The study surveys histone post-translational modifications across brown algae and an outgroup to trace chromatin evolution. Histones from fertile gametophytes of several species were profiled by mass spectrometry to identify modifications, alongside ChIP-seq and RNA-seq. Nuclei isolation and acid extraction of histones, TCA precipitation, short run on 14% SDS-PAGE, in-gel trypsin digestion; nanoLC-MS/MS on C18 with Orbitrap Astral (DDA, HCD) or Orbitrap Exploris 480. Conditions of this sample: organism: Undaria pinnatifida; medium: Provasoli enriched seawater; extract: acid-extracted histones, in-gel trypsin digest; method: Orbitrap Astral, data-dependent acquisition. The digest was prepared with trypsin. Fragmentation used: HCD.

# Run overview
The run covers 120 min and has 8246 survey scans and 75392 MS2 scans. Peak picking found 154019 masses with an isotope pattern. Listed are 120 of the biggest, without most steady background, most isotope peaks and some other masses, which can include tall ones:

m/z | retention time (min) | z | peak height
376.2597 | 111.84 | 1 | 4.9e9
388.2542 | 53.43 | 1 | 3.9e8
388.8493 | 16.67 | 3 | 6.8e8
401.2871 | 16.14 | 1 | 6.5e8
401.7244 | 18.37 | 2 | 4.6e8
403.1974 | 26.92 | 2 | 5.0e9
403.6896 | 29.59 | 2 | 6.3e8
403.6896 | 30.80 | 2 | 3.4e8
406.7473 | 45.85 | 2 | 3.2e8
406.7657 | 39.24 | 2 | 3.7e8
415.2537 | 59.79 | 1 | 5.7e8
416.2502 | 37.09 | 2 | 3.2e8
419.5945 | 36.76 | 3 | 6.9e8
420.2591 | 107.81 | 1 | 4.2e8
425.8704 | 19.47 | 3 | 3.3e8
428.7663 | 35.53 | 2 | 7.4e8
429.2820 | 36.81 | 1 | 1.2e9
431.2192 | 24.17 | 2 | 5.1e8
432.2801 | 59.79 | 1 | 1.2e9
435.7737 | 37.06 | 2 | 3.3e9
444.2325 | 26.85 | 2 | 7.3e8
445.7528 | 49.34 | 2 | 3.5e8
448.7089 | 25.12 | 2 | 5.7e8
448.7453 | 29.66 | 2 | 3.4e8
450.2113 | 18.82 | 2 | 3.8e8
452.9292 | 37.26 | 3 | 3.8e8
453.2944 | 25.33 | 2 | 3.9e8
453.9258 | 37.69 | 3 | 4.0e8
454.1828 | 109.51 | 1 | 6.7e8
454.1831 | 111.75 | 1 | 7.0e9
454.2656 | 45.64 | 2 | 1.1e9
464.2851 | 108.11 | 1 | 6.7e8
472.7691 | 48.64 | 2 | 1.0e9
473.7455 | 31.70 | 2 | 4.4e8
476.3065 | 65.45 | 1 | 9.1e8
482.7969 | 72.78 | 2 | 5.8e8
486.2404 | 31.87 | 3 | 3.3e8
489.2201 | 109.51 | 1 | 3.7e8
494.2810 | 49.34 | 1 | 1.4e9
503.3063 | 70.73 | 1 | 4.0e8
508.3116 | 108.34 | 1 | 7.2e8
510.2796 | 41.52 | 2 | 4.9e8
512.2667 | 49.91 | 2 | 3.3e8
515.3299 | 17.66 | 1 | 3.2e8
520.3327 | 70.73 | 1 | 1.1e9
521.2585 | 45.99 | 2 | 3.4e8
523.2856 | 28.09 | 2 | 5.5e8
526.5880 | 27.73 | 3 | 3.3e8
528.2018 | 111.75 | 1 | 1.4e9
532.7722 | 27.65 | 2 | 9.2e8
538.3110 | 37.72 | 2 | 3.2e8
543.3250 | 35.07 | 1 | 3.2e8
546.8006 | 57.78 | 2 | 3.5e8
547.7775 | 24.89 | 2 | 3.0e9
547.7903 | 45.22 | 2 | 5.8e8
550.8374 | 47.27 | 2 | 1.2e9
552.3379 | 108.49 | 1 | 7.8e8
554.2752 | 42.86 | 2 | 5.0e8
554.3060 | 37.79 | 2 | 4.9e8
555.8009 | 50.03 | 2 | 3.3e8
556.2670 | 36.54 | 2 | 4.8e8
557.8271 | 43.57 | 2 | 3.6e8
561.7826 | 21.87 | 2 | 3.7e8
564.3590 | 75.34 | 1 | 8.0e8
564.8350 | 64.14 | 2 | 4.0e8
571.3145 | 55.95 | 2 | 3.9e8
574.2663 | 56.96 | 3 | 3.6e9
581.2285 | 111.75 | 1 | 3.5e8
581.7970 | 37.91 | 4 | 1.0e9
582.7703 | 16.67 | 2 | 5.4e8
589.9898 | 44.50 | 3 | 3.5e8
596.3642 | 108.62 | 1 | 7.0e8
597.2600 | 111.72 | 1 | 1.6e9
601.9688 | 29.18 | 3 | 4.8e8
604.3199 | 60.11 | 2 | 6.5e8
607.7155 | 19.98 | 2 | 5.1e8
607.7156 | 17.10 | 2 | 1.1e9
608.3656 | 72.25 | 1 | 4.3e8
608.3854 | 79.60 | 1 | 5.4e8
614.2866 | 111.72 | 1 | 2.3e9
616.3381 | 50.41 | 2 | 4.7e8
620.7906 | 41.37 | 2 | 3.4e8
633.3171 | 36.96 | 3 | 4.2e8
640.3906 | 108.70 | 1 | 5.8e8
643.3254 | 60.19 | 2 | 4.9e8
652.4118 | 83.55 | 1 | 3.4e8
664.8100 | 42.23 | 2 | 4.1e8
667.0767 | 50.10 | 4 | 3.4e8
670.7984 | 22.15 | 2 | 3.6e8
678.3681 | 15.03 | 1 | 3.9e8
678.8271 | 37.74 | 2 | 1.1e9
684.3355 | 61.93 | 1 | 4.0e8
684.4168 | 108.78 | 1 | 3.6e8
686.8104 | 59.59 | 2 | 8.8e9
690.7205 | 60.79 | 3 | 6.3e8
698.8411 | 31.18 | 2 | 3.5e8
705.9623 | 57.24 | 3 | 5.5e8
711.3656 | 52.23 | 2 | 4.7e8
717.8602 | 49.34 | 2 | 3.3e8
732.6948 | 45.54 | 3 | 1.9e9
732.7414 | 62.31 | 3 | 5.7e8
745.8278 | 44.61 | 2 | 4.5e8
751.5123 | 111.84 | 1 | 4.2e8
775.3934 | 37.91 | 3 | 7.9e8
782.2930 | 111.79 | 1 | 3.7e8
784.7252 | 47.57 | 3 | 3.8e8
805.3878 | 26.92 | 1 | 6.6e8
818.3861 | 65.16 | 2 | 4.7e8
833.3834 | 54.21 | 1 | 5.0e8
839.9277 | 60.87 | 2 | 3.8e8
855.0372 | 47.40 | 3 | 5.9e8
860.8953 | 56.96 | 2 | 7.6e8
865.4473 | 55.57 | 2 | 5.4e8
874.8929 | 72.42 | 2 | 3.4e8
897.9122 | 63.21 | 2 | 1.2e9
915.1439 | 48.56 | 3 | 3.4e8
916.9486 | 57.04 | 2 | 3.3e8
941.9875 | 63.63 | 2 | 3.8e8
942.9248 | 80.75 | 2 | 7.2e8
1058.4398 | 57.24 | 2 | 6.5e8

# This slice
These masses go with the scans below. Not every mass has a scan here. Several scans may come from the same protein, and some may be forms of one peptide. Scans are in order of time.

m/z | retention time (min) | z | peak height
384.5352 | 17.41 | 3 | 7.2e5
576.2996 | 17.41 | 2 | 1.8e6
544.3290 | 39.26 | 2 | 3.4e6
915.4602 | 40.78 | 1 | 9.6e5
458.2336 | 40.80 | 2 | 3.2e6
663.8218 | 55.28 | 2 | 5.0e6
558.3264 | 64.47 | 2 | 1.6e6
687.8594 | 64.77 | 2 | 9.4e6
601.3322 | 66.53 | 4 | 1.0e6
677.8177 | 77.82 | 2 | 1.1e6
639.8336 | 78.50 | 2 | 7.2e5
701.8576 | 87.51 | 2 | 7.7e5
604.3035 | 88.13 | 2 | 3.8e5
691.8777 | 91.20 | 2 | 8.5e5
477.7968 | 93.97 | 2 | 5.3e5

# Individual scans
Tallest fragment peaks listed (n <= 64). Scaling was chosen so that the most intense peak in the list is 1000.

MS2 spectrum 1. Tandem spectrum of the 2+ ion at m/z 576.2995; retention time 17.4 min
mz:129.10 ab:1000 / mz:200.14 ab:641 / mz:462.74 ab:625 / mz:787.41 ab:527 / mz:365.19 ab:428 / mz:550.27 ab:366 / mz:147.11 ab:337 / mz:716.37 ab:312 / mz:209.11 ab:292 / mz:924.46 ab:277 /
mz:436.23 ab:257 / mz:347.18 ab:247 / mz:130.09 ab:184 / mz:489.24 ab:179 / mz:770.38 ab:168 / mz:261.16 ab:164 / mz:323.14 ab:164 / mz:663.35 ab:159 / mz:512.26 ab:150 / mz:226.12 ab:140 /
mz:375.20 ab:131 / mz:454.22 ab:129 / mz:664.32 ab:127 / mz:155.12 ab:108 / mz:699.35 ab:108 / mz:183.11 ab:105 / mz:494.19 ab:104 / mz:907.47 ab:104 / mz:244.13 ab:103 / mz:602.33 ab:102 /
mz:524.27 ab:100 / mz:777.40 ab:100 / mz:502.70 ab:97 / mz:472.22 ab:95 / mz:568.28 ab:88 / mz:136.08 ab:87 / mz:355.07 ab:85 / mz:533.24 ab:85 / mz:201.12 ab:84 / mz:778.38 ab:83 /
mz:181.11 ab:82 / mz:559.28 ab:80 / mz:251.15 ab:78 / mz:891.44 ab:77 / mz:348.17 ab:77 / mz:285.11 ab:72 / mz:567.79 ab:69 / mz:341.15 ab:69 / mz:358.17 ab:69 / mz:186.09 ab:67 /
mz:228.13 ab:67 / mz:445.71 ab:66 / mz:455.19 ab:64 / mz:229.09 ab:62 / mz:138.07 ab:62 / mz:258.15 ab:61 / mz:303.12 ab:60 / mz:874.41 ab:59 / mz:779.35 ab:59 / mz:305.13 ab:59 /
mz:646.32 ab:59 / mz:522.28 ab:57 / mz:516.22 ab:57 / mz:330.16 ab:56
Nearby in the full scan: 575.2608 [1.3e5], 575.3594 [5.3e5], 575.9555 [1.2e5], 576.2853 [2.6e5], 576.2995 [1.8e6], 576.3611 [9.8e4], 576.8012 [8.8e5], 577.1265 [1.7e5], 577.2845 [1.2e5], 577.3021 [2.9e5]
Peak annotations:
129.10: y1-H2O
200.14: a2
462.74: y8^2+
787.41: y7
365.19: b3
550.27: b5
147.11: y1
716.37: y6
209.11: internal HA
924.46: y8
436.23: b4
347.18: b3-H2O
130.09: y1-NH3
489.24: y4
770.38: y7-NH3
261.16: y2
663.35: b6
375.20: y3
454.22: y8-NH3^2+
699.35: y6-NH3
244.13: y2-NH3
602.33: y5
777.40: b7
472.22: y4-NH3
568.28: p-NH3^2+ M+1
533.24: b5-NH3
181.11: internal HA-CO
251.15: internal LH
891.44: b8
567.79: p-NH3^2+
358.17: y3-NH3
186.09: internal AN
228.13: b2
229.09: internal NN
874.41: b8-NH3
646.32: b6-NH3
522.28: a5
Best match: NLHANINNNK (99%)

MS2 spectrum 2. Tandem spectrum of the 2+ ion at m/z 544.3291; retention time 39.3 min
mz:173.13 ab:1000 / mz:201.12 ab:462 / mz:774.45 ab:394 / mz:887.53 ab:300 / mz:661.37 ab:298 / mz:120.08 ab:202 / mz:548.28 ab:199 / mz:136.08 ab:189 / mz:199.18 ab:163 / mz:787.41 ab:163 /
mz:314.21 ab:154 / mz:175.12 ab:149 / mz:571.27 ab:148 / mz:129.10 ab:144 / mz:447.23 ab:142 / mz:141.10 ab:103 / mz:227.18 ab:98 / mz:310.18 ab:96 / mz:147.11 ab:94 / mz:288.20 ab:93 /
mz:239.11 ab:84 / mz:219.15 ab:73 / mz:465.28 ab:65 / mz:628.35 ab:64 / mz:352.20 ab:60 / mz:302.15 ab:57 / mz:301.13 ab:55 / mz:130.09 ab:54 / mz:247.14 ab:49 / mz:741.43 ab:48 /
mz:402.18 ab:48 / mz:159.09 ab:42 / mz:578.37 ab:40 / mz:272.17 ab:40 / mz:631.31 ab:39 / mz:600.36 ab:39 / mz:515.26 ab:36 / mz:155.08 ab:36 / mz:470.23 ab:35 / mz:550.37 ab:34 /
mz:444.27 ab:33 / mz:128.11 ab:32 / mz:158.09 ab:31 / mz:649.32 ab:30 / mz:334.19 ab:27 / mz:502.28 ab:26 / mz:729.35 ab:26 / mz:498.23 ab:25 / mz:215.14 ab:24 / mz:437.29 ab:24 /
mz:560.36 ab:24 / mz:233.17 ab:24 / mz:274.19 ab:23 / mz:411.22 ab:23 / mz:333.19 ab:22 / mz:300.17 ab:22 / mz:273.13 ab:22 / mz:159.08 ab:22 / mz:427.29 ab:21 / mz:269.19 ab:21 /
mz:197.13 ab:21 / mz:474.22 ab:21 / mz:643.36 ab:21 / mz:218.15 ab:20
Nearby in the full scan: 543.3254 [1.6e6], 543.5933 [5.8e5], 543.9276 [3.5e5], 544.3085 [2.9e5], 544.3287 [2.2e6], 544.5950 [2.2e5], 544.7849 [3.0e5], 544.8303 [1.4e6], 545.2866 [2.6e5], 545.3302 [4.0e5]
Peak annotations:
173.13: a2
201.12: b2
774.45: y6
887.53: y7
661.37: y5
548.28: y4
136.08: imm. Y
199.18: internal II-CO
314.21: b3
129.10: y1-H2O
447.23: y3
227.18: internal II
310.18: y2
147.11: y1
239.11: internal TH
465.28: internal LITH
352.20: internal ITH
301.13: internal HY
130.09: y1-NH3
402.18: internal THY
515.26: internal ITHY
444.27: y7^2+
334.19: internal ITH-H2O
215.14: internal IT
273.13: internal HY-CO
427.29: b4
197.13: internal IT-H2O
643.36: y5-H2O
Best match: SIILITHYK (99%)

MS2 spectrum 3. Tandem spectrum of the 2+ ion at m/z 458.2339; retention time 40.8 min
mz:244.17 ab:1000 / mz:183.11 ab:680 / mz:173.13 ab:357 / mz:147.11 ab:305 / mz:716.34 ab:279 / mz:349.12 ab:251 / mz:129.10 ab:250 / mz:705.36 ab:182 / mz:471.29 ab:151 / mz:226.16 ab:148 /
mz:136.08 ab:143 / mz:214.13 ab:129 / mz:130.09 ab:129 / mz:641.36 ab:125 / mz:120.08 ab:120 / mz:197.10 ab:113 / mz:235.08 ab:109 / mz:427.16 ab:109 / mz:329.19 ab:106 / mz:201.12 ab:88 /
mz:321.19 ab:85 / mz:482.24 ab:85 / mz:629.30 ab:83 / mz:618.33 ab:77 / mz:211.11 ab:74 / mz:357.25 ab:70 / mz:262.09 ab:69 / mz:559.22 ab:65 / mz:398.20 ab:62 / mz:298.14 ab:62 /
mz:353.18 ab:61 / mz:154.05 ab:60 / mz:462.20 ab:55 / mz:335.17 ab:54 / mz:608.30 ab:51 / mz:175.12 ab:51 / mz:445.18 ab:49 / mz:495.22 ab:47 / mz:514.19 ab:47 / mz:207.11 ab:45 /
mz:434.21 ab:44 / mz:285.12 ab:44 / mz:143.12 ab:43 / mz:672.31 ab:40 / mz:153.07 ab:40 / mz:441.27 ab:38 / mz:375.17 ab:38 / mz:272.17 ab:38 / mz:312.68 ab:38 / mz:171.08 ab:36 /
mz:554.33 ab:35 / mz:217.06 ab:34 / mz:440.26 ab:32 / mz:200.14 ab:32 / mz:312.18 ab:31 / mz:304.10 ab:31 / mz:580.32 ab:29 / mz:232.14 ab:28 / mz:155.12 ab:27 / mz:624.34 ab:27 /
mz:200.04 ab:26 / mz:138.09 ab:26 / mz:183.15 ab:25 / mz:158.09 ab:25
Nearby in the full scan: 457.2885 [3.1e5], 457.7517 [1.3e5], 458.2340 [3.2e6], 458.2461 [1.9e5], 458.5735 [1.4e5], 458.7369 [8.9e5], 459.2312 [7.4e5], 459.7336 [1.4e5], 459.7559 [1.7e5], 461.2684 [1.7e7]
Peak annotations:
244.17: y2
183.11: a2
147.11: y1
349.12: internal SM[Oxidation]N
129.10: y1-H2O
705.36: y6
471.29: y4
226.16: y2-H2O
130.09: y1-NH3
641.36: y6-CH4SO
235.08: internal SM[Oxidation]
427.16: b4-H2O
321.19: y6-CH4SO^2+
618.33: y5
211.11: b2
357.25: y3
262.09: internal M[Oxidation]N
559.22: b5
298.14: b3
353.18: y6^2+
462.20: internal SM[Oxidation]NL
608.30: b6-CH4SO
445.18: b4
495.22: b5-CH4SO
672.31: b6
375.17: internal M[Oxidation]NL
554.33: y5-CH4SO
217.06: internal SM[Oxidation]-H2O
Best match: [Gln->pyro-Glu]-QVSM[Oxidation]NLPK (99%)

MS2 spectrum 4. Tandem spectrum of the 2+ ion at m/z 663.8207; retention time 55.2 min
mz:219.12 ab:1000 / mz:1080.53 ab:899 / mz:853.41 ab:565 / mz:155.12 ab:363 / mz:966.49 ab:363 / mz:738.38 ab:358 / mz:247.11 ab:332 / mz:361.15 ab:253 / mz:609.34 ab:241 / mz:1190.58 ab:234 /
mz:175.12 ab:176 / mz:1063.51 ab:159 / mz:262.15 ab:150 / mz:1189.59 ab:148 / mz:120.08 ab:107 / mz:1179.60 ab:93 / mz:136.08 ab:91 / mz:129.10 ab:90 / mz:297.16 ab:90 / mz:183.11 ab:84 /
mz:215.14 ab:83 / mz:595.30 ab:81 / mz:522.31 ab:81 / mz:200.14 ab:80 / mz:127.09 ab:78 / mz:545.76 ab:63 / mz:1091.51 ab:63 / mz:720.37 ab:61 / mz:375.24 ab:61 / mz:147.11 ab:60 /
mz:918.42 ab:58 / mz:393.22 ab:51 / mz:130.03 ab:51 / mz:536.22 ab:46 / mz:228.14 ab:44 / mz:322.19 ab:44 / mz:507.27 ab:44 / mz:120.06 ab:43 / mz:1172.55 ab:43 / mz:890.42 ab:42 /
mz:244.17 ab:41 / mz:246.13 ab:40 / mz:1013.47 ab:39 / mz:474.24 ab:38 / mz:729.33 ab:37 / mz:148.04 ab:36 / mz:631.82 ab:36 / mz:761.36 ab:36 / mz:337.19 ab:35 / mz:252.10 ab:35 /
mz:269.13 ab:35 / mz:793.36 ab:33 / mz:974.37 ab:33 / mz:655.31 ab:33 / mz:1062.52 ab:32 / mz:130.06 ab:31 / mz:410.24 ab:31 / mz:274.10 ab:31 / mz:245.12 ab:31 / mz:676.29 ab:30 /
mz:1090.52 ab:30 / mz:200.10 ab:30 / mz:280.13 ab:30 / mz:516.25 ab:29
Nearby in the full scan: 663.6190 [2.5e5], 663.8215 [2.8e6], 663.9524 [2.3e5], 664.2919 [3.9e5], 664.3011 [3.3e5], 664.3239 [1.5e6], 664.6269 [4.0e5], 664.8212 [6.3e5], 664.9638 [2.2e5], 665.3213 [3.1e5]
Peak annotations:
219.12: a2
1080.53: y9
853.41: y7
966.49: y8
738.38: y6
247.11: b2
361.15: b3
609.34: y5
175.12: y1
1063.51: y9-NH3
262.15: y2
120.08: imm. F
1179.60: y10
297.16: b3-CH4SO
183.11: b2-CH4SO
522.31: y4
200.14: internal NL-CO
720.37: y6-H2O
375.24: y3
228.14: internal NL
474.24: b4
631.82: p-CH4SO^2+
655.31: p-NH3^2+
1062.52: y9-H2O
410.24: b4-CH4SO
245.12: y2-NH3
Best match: M[Oxidation]VNLDESFISR (99%)

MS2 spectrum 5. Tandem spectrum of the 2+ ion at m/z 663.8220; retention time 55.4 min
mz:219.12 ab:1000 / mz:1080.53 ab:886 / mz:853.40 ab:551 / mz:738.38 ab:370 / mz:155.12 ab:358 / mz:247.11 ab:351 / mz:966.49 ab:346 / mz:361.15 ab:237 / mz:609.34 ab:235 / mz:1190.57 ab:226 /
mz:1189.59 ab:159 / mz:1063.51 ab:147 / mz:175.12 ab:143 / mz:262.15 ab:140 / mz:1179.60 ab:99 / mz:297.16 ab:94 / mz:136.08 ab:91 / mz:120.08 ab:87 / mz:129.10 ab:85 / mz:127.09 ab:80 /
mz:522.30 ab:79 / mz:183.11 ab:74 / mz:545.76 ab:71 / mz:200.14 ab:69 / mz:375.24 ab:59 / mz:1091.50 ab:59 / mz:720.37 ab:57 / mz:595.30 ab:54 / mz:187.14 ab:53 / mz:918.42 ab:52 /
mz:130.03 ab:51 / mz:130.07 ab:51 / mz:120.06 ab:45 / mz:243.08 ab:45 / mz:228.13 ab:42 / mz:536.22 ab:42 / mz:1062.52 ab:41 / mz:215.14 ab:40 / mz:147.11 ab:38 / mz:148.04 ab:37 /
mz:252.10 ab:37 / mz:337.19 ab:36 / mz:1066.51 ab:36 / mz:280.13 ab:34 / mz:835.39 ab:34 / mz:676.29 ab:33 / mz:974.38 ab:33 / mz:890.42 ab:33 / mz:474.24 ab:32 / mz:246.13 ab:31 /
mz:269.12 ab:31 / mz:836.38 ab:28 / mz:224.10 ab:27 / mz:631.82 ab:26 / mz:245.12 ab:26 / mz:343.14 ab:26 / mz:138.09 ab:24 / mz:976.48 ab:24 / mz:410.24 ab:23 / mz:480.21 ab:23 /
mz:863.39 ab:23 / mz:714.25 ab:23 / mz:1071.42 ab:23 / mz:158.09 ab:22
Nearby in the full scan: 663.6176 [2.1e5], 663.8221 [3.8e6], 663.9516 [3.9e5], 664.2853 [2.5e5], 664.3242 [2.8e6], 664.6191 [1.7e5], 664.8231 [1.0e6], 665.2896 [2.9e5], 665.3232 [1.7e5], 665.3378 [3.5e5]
The same precursor as scan 4 and at about the same time. The peaks in common include scan 4's y3, y4, y5, y6, y7, y8, y9 and y10.
Peak annotations:
219.12: a2
1080.53: y9
853.40: y7
738.38: y6
247.11: b2
966.49: y8
361.15: b3
609.34: y5
1063.51: y9-NH3
175.12: y1
262.15: y2
1179.60: y10
297.16: b3-CH4SO
120.08: imm. F
522.30: y4
183.11: b2-CH4SO
200.14: internal NL-CO
375.24: y3
720.37: y6-H2O
228.13: internal NL
1062.52: y9-H2O
835.39: y7-H2O
474.24: b4
836.38: y7-NH3
631.82: p-CH4SO^2+
245.12: y2-NH3
343.14: b3-H2O
410.24: b4-CH4SO
158.09: y1-NH3
Best match: M[Oxidation]VNLDESFISR (99%)

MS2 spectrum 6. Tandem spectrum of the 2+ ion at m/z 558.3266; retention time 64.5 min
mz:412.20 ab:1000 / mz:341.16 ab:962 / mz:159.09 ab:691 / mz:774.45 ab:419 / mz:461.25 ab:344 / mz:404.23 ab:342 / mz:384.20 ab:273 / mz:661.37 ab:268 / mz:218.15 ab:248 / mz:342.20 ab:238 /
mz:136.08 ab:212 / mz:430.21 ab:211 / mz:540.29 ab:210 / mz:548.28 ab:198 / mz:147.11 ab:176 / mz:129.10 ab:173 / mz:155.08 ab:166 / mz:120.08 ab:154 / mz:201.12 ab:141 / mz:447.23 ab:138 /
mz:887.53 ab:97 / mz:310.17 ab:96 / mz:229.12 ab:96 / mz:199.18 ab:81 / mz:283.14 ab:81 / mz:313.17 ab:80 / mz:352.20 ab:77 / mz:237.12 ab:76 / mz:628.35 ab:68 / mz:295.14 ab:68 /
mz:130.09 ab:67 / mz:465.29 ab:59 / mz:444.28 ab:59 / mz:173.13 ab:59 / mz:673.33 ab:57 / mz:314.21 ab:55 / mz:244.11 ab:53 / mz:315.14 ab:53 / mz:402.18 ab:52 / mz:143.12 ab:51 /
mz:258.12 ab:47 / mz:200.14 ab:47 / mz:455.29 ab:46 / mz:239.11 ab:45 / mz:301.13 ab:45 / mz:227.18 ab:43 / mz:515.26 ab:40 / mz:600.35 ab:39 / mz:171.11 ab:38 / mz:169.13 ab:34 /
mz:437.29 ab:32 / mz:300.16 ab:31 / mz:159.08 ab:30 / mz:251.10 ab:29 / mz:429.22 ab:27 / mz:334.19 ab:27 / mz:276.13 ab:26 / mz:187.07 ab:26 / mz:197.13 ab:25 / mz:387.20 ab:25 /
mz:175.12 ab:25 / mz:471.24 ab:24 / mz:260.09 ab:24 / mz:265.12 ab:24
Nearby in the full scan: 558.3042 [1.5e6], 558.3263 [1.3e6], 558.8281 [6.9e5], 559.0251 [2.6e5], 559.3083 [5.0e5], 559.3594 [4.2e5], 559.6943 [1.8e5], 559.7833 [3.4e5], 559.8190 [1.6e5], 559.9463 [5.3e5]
Compared with scan 2, the neutral mass is about 27.99 Da heavier. The peaks in common include that scan's y1, y2, y3, y4, y5, y6 and y7. Shifted by that mass: scan 2's b2 to 229.12, b3 to 342.20, b4 to 455.29.
Peak annotations:
774.45: y6
661.37: y5
342.20: b3
136.08: imm. Y
430.21: y3-NH3
548.28: y4
147.11: y1
129.10: y1-H2O
201.12: a2
447.23: y3
887.53: y7
310.17: y2
229.12: b2
352.20: internal ITH
130.09: y1-NH3
465.29: internal LITH
314.21: a3
402.18: internal THY
455.29: b4
515.26: internal ITHY
429.22: y3-H2O
334.19: internal ITH-H2O
Best match: [Formyl]-SIILITHYK (85%) or S[Formyl]IILITHYK (5%)

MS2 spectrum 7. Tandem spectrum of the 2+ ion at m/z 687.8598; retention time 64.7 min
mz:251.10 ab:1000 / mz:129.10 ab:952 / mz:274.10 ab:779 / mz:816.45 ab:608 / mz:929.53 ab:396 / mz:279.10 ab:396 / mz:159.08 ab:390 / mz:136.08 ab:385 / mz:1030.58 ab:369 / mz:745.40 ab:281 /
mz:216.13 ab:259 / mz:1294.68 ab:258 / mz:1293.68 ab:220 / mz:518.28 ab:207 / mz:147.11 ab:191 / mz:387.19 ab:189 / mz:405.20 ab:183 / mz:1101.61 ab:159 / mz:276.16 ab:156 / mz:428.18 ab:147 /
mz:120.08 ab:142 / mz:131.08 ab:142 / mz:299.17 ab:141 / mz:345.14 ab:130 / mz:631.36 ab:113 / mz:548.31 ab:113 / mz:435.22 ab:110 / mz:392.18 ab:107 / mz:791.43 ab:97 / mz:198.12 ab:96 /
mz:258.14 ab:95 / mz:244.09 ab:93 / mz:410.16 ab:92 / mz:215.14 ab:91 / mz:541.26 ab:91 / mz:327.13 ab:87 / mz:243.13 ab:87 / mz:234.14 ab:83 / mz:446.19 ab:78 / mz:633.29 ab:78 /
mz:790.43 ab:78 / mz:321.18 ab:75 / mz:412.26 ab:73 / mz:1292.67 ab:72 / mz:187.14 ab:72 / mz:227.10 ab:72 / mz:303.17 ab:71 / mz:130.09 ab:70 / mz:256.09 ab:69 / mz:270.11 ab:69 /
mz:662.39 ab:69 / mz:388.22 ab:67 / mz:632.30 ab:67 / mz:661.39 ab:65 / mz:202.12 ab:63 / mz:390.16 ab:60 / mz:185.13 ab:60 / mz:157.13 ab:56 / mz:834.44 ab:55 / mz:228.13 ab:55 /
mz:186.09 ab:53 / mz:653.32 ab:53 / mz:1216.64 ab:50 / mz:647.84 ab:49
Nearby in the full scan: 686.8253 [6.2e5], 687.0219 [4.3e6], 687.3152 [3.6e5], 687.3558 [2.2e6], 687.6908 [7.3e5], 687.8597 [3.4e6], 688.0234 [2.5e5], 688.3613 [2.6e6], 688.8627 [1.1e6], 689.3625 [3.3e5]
Peak annotations:
129.10: y1-H2O
274.10: b3
816.45: y7
929.53: y8
159.08: b2
1030.58: y9
745.40: y6
518.28: y4
147.11: y1
387.19: y3-H2O
405.20: y3
1101.61: y10
276.16: y2
428.18: b5-H2O
131.08: a2
299.17: internal LAN
345.14: b4
631.36: y5
258.14: y2-H2O
244.09: internal GDA
215.14: internal TL
541.26: b6-H2O
327.13: b4-H2O
243.13: internal LE
446.19: b5
412.26: internal LANL
187.14: internal TL-CO
130.09: y1-NH3
256.09: b3-H2O
185.13: internal LA
157.13: internal LA-CO
228.13: internal NL
186.09: internal AN
1216.64: y11
Best match: TGDATLANLLEEK (99%)

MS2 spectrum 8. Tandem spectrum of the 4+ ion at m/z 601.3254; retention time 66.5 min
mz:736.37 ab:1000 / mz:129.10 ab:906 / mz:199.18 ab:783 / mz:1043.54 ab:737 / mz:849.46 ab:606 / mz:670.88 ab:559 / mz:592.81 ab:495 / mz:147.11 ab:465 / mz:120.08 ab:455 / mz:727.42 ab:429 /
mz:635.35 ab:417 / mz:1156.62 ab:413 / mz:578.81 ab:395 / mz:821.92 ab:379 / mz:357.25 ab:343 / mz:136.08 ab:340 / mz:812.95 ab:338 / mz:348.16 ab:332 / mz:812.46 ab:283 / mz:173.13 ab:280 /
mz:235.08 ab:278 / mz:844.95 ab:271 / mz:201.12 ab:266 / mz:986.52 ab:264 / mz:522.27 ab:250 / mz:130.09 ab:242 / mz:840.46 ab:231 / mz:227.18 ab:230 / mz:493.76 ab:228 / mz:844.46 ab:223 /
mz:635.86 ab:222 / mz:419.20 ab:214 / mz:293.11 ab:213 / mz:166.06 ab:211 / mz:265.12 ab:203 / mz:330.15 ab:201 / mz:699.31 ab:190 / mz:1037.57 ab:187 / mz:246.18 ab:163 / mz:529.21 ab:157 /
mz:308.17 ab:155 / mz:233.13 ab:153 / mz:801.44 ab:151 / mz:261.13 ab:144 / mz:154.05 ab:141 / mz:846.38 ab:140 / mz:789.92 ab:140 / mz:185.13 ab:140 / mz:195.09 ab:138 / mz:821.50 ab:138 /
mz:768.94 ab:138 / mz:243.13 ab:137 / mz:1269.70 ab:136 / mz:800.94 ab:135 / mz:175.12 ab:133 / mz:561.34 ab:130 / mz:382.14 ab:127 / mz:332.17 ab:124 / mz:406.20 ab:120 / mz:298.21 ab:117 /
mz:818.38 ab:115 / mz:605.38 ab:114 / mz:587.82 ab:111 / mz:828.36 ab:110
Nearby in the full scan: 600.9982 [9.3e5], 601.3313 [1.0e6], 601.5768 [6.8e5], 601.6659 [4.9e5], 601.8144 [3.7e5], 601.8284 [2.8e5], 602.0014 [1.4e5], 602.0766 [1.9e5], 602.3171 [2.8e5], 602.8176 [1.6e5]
Peak annotations:
129.10: y1-H2O
199.18: a2
147.11: y1
120.08: imm. F
821.92: y14^2+
136.08: imm. Y
130.09: y1-NH3
227.18: b2
246.18: y2
789.92: y14-CH4SO^2+
Best match: LLEYIKPDFIHVM[Oxidation]QDGQIVK (60%)

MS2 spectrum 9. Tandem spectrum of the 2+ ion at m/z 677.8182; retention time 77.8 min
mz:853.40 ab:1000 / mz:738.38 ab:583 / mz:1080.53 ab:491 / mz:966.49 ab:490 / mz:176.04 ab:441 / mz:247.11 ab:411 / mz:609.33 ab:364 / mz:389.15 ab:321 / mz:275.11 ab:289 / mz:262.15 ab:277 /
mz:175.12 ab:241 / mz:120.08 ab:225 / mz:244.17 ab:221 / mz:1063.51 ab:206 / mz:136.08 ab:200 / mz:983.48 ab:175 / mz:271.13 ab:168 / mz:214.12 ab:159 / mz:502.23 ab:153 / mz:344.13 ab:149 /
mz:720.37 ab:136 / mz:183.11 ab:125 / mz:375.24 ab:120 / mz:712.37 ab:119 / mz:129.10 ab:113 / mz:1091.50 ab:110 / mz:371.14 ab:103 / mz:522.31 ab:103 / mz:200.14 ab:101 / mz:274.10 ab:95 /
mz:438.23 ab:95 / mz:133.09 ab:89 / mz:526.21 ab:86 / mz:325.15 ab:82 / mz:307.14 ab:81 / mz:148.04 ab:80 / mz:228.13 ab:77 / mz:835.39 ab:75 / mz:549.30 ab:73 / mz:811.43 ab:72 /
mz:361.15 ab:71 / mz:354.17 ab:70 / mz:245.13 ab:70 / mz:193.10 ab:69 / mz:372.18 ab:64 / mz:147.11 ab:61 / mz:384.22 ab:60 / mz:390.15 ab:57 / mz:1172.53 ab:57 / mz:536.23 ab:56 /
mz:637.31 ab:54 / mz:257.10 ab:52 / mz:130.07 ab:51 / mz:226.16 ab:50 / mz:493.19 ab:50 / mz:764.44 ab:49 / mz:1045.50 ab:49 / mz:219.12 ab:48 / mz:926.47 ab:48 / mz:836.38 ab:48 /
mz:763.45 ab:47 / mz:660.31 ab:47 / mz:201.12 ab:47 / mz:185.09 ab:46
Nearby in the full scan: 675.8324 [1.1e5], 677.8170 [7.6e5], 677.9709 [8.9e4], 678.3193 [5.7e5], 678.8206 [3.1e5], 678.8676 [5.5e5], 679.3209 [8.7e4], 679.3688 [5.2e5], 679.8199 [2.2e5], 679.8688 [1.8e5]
Compared with scan 5, the neutral mass is about 27.99 Da heavier. Shared peaks include that scan's y2, y3, y4, y5, y6, y7, y8 and y9. Shifted by that mass: that scan's b2 to 275.11, b3 to 389.15, b4 to 502.23.
Peak annotations:
853.40: y7
738.38: y6
1080.53: y9
966.49: y8
176.04: b1
247.11: a2
609.33: y5
389.15: b3
275.11: b2
262.15: y2
175.12: y1
120.08: imm. F
1063.51: y9-NH3
214.12: internal VN
502.23: b4
720.37: y6-H2O
183.11: internal IS-H2O
375.24: y3
371.14: b3-H2O
522.31: y4
200.14: internal NL-CO
438.23: b4-CH4SO
325.15: b3-CH4SO
148.04: a1
228.13: internal NL
835.39: y7-H2O
361.15: a3
245.13: y2-NH3
257.10: b2-H2O
836.38: y7-NH3
201.12: internal IS
Best match: [Formyl]-M[Oxidation]VNLDESFISR (90%)

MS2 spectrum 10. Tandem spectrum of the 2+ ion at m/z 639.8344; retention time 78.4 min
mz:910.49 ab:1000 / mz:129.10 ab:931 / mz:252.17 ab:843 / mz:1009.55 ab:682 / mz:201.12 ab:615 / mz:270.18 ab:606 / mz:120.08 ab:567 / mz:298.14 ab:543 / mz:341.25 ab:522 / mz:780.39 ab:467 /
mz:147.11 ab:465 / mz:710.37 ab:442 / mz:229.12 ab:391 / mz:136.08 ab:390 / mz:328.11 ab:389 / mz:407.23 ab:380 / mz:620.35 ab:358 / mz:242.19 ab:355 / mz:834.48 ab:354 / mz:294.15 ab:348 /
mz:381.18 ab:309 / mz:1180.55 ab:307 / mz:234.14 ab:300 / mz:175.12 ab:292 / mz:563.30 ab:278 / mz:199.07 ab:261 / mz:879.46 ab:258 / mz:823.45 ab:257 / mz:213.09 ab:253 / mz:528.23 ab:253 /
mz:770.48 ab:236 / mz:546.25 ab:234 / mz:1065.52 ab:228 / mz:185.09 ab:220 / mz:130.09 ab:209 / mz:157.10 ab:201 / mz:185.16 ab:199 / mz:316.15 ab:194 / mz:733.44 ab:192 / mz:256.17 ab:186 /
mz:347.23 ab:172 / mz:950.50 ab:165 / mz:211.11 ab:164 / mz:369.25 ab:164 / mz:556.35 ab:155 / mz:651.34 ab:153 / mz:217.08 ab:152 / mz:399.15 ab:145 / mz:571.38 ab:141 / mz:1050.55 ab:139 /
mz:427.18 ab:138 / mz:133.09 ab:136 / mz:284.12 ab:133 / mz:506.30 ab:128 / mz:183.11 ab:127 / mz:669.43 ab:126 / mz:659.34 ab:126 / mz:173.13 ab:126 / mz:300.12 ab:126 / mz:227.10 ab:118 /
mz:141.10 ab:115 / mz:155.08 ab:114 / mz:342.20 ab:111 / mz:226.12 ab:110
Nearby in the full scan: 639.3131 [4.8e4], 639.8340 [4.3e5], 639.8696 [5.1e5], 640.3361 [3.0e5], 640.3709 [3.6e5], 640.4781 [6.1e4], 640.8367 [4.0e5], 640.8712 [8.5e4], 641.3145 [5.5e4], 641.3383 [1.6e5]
Peak annotations:
129.10: y1-H2O
201.12: a2
298.14: b3-H2O
147.11: y1
229.12: b2
407.23: y3
620.35: y5
834.48: y7
294.15: y2
528.23: b5-H2O
770.48: y7-CH4SO
546.25: b5
130.09: y1-NH3
316.15: b3
733.44: y6
211.11: b2-H2O
556.35: y5-CH4SO
1050.55: y9
427.18: b4-H2O
506.30: y4
669.43: y6-CH4SO
Best match: [Formyl]-SISETINVLM[Oxidation]K (85%)

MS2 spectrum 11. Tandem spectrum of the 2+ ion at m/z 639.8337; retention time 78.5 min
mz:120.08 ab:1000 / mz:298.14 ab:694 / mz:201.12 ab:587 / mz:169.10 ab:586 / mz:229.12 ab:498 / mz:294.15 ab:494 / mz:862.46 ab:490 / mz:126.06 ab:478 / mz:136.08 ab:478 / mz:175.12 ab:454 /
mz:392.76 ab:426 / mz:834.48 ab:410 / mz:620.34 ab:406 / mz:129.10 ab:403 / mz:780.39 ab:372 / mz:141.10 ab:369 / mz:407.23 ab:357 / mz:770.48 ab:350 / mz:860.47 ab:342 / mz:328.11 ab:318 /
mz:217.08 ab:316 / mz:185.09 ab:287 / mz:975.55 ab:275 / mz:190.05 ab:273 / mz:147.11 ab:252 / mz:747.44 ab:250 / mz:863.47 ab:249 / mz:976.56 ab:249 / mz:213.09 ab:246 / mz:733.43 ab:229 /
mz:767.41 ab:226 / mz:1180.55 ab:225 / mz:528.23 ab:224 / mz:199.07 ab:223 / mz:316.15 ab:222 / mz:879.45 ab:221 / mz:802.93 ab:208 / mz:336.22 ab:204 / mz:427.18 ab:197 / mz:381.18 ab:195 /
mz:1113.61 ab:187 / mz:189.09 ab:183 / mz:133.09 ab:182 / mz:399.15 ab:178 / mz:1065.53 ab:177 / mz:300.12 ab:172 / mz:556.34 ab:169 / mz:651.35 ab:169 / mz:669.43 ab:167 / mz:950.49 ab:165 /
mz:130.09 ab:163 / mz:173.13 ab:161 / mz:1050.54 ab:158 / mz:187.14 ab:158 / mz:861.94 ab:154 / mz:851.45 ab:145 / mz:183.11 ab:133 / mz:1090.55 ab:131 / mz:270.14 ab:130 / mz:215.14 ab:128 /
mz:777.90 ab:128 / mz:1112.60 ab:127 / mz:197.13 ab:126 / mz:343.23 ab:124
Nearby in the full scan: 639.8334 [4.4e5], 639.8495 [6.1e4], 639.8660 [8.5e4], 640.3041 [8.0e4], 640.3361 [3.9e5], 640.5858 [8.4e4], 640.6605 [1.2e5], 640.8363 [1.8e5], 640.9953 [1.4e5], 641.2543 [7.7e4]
The same precursor as scan 10 and at about the same time. Shared peaks include that scan's b3, y1, y2, y3, y5, y6, y7 and y9.
Peak annotations:
298.14: b3-H2O
201.12: a2
229.12: b2
294.15: y2
834.48: y7
620.34: y5
129.10: y1-H2O
407.23: y3
770.48: y7-CH4SO
147.11: y1
733.43: y6
528.23: b5-H2O
316.15: b3
427.18: b4-H2O
556.34: y5-CH4SO
669.43: y6-CH4SO
130.09: y1-NH3
1050.54: y9
343.23: y3-CH4SO
Best match: [Formyl]-SISETINVLM[Oxidation]K (75%) or S[Formyl]ISETINVLM[Oxidation]K (10%)

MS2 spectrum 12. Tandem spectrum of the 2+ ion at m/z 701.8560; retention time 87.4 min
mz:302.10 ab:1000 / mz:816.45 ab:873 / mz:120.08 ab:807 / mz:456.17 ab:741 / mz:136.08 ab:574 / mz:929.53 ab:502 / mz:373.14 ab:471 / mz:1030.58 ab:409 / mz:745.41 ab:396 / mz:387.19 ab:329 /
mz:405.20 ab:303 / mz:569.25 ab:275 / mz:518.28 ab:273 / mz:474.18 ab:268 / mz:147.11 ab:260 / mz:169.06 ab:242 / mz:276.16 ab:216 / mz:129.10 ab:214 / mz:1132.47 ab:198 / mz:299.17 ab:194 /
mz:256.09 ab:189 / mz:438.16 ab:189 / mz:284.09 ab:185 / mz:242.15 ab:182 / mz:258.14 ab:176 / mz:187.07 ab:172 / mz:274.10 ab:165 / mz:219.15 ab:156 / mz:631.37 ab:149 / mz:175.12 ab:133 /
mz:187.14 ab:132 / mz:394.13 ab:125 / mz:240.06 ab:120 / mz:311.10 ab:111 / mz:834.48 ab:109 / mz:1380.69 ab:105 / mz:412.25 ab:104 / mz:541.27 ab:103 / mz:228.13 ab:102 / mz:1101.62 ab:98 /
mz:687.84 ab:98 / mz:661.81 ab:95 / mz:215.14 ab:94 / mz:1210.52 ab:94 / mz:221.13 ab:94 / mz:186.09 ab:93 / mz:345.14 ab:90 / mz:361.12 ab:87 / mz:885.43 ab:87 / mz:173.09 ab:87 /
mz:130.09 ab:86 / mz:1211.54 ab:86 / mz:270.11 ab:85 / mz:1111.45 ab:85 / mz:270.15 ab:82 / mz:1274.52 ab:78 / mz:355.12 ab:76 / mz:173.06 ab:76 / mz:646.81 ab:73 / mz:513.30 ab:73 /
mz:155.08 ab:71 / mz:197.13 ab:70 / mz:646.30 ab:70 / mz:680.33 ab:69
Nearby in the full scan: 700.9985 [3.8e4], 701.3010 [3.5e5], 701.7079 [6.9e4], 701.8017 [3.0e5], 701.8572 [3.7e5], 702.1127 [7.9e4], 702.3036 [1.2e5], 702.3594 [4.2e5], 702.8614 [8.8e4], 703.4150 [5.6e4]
Against scan 7, this peptide measures about 27.99 Da heavier. Recurring here: that scan's y3, y4, y5, y6, y7, y8, y9 and y10. Shifted by that mass: scan 7's b2 to 187.07, b3 to 302.10, b4 to 373.14, b5 to 474.18.
Peak annotations:
302.10: b3
816.45: y7
456.17: b5-H2O
929.53: y8
373.14: b4
1030.58: y9
745.41: y6
387.19: y3-H2O
405.20: y3
569.25: b6-H2O
518.28: y4
474.18: b5
147.11: y1
169.06: b2-H2O
276.16: y2
129.10: y1-H2O
299.17: internal LAN
284.09: b3-H2O
258.14: y2-H2O
187.07: b2
274.10: a3
631.37: y5
187.14: internal TL-CO
412.25: internal LANL
228.13: internal NL
1101.62: y10
215.14: internal TL
186.09: internal AN
345.14: a4
885.43: b9
173.09: internal AT
130.09: y1-NH3
355.12: b4-H2O
173.06: internal GD
155.08: internal AT-H2O
197.13: internal TL-H2O
Best match: [Formyl]-TGDATLANLLEEK (85%)

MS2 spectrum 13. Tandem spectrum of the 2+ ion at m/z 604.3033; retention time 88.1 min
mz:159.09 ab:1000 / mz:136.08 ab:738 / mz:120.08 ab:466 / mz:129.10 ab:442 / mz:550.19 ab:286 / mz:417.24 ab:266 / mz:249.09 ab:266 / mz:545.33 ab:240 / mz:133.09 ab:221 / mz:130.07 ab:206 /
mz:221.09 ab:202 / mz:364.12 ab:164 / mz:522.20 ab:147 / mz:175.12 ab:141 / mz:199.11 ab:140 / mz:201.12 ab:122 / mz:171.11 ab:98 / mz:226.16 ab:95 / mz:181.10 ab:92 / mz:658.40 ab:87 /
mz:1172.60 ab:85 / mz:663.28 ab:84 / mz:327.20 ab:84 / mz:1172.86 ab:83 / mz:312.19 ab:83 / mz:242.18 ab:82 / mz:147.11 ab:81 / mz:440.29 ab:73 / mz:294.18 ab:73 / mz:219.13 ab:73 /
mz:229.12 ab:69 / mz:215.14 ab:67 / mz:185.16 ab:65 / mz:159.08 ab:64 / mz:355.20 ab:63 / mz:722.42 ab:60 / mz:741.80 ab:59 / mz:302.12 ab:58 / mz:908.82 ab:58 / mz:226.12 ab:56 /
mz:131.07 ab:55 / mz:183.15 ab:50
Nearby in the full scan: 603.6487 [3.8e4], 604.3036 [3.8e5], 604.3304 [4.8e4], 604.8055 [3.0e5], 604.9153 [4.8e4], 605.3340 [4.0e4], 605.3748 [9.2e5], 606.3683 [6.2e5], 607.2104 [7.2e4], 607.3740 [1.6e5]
Peak annotations:
159.09: imm. W
136.08: imm. Y
550.19: b4
417.24: y4
249.09: b2
545.33: y5
221.09: a2
364.12: b3
522.20: a4
199.11: internal PT
201.12: y2-H2O
171.11: internal PT-CO
226.16: internal KP
181.10: internal PT-H2O
658.40: y6
663.28: b5
327.20: internal KPT
312.19: internal PTI
242.18: internal LK
440.29: internal LKPT
294.18: internal PTI-H2O
219.13: y2
215.14: internal TI
Best match: [Formyl]-GYDWLKPTIS (85%)

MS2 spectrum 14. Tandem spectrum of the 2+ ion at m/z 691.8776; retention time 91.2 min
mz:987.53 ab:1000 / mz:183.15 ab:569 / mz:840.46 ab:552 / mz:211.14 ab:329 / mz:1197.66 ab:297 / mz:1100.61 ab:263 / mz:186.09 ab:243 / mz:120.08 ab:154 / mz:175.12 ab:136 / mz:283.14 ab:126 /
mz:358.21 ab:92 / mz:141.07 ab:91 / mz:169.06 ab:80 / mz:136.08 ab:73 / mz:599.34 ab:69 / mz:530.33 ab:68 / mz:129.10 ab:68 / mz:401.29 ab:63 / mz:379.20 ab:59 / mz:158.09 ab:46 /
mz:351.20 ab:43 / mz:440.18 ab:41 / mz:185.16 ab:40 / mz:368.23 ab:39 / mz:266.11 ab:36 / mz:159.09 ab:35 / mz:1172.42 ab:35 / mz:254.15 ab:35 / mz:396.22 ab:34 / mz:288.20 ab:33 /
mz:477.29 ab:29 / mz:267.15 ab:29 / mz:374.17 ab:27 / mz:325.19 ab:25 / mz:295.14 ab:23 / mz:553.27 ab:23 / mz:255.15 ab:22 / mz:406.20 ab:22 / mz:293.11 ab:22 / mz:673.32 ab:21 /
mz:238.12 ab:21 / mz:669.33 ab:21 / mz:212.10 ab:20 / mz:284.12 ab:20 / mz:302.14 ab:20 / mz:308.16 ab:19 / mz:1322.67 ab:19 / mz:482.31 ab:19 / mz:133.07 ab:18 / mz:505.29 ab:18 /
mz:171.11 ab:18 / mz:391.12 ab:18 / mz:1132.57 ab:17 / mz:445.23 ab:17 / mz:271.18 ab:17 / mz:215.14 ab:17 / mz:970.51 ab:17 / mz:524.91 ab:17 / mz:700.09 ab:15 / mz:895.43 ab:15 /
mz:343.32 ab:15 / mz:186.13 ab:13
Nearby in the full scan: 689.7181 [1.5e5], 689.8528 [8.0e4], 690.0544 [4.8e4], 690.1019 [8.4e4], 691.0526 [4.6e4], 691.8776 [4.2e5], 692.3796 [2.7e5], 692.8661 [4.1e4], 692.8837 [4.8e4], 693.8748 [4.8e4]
Peak annotations:
987.53: y7
183.15: internal PL-CO
840.46: y6
211.14: internal PL
1197.66: y9
1100.61: y8
186.09: b2
120.08: imm. F
175.12: y1
283.14: b3
358.21: internal PLF
169.06: b2-NH3
136.08: imm. Y
599.34: y9^2+
530.33: y4
401.29: y3
379.20: b4-NH3
158.09: a2
440.18: internal FYE
368.23: a4
266.11: b3-NH3
396.22: b4
288.20: y2
267.15: internal FF-CO
325.19: internal NPL
295.14: internal FF
255.15: a3
293.11: internal YE
212.10: internal NP
271.18: y2-NH3
Best match: ANPLFFYELLR (99%)

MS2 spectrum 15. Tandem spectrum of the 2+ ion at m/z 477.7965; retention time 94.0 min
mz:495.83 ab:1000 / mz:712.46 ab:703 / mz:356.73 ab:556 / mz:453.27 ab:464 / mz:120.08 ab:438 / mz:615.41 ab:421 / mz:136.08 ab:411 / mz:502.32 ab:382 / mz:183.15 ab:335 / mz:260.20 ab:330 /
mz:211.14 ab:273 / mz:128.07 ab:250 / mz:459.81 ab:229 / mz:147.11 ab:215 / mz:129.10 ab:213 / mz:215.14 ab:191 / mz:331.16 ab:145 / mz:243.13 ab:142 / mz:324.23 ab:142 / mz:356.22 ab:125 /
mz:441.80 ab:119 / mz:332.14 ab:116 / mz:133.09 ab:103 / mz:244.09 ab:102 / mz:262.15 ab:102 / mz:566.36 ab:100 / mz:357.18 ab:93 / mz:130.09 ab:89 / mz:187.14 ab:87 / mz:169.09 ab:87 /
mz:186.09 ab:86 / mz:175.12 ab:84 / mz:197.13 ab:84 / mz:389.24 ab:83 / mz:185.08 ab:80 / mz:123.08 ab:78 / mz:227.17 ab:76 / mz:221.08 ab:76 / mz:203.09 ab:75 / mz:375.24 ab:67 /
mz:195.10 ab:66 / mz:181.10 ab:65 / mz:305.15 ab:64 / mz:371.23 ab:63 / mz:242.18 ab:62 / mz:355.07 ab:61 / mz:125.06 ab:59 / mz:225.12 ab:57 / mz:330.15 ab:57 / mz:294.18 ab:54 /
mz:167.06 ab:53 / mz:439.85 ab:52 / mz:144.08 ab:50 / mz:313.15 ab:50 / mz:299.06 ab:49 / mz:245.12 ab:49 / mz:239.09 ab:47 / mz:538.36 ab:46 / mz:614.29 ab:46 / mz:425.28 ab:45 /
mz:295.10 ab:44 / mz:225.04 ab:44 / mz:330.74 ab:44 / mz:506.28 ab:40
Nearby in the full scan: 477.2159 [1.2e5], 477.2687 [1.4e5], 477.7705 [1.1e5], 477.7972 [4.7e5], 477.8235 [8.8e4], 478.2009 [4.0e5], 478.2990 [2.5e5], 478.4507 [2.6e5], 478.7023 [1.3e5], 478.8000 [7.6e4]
Peak annotations:
712.46: y6
356.73: y6^2+
453.27: b4
615.41: y5
502.32: y4
260.20: y2
147.11: y1
129.10: y1-H2O
215.14: a2
243.13: b2
324.23: internal IPL
356.22: internal LLE
566.36: b5
130.09: y1-NH3
389.24: y3
371.23: y3-H2O
225.12: b2-H2O
538.36: a5
425.28: a4
Best match: [Formyl]-TIPLLEIK (80%) or T[Formyl]IPLLEIK (5%)

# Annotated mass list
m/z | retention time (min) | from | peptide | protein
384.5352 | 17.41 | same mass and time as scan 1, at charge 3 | NLHANINNNK | ycf16
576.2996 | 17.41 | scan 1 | NLHANINNNK | ycf16
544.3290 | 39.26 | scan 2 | SIILITHYK | ycf16
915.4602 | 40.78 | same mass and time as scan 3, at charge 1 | [Gln->pyro-Glu]-QVSM[Oxidation]NLPK | ycf16
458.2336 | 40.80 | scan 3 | [Gln->pyro-Glu]-QVSM[Oxidation]NLPK | ycf16
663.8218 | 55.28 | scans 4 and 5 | M[Oxidation]VNLDESFISR | ycf16
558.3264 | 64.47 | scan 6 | [Formyl]-SIILITHYK (site uncertain) | ycf16
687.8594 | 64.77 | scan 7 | TGDATLANLLEEK | ycf16
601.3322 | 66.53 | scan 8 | LLEYIKPDFIHVM[Oxidation]QDGQIVK (uncertain) | ycf16, if the peptide is right
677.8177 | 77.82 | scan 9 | [Formyl]-M[Oxidation]VNLDESFISR | ycf16
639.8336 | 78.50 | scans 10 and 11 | [Formyl]-SISETINVLM[Oxidation]K | ycf16
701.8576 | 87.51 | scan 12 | [Formyl]-TGDATLANLLEEK | ycf16
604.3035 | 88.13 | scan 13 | [Formyl]-GYDWLKPTIS | ycf16
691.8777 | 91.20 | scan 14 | ANPLFFYELLR | ycf16
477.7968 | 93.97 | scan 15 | [Formyl]-TIPLLEIK (site uncertain) | ycf16

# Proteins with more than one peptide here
- Scans 1, 2, 3, 4, 5, 6, 7, 9, 10, 11, 12, 13, 14 and 15: 9 peptides of ABC transporter domain-containing protein (ycf16, A0A6B7IKN0, Scytosiphon promiscuus). These scans cover residues 5-22, 114-132, 137-147, 190-200, 205-213 and 235-257 of its 257 residues. Scan 8 may belong here too.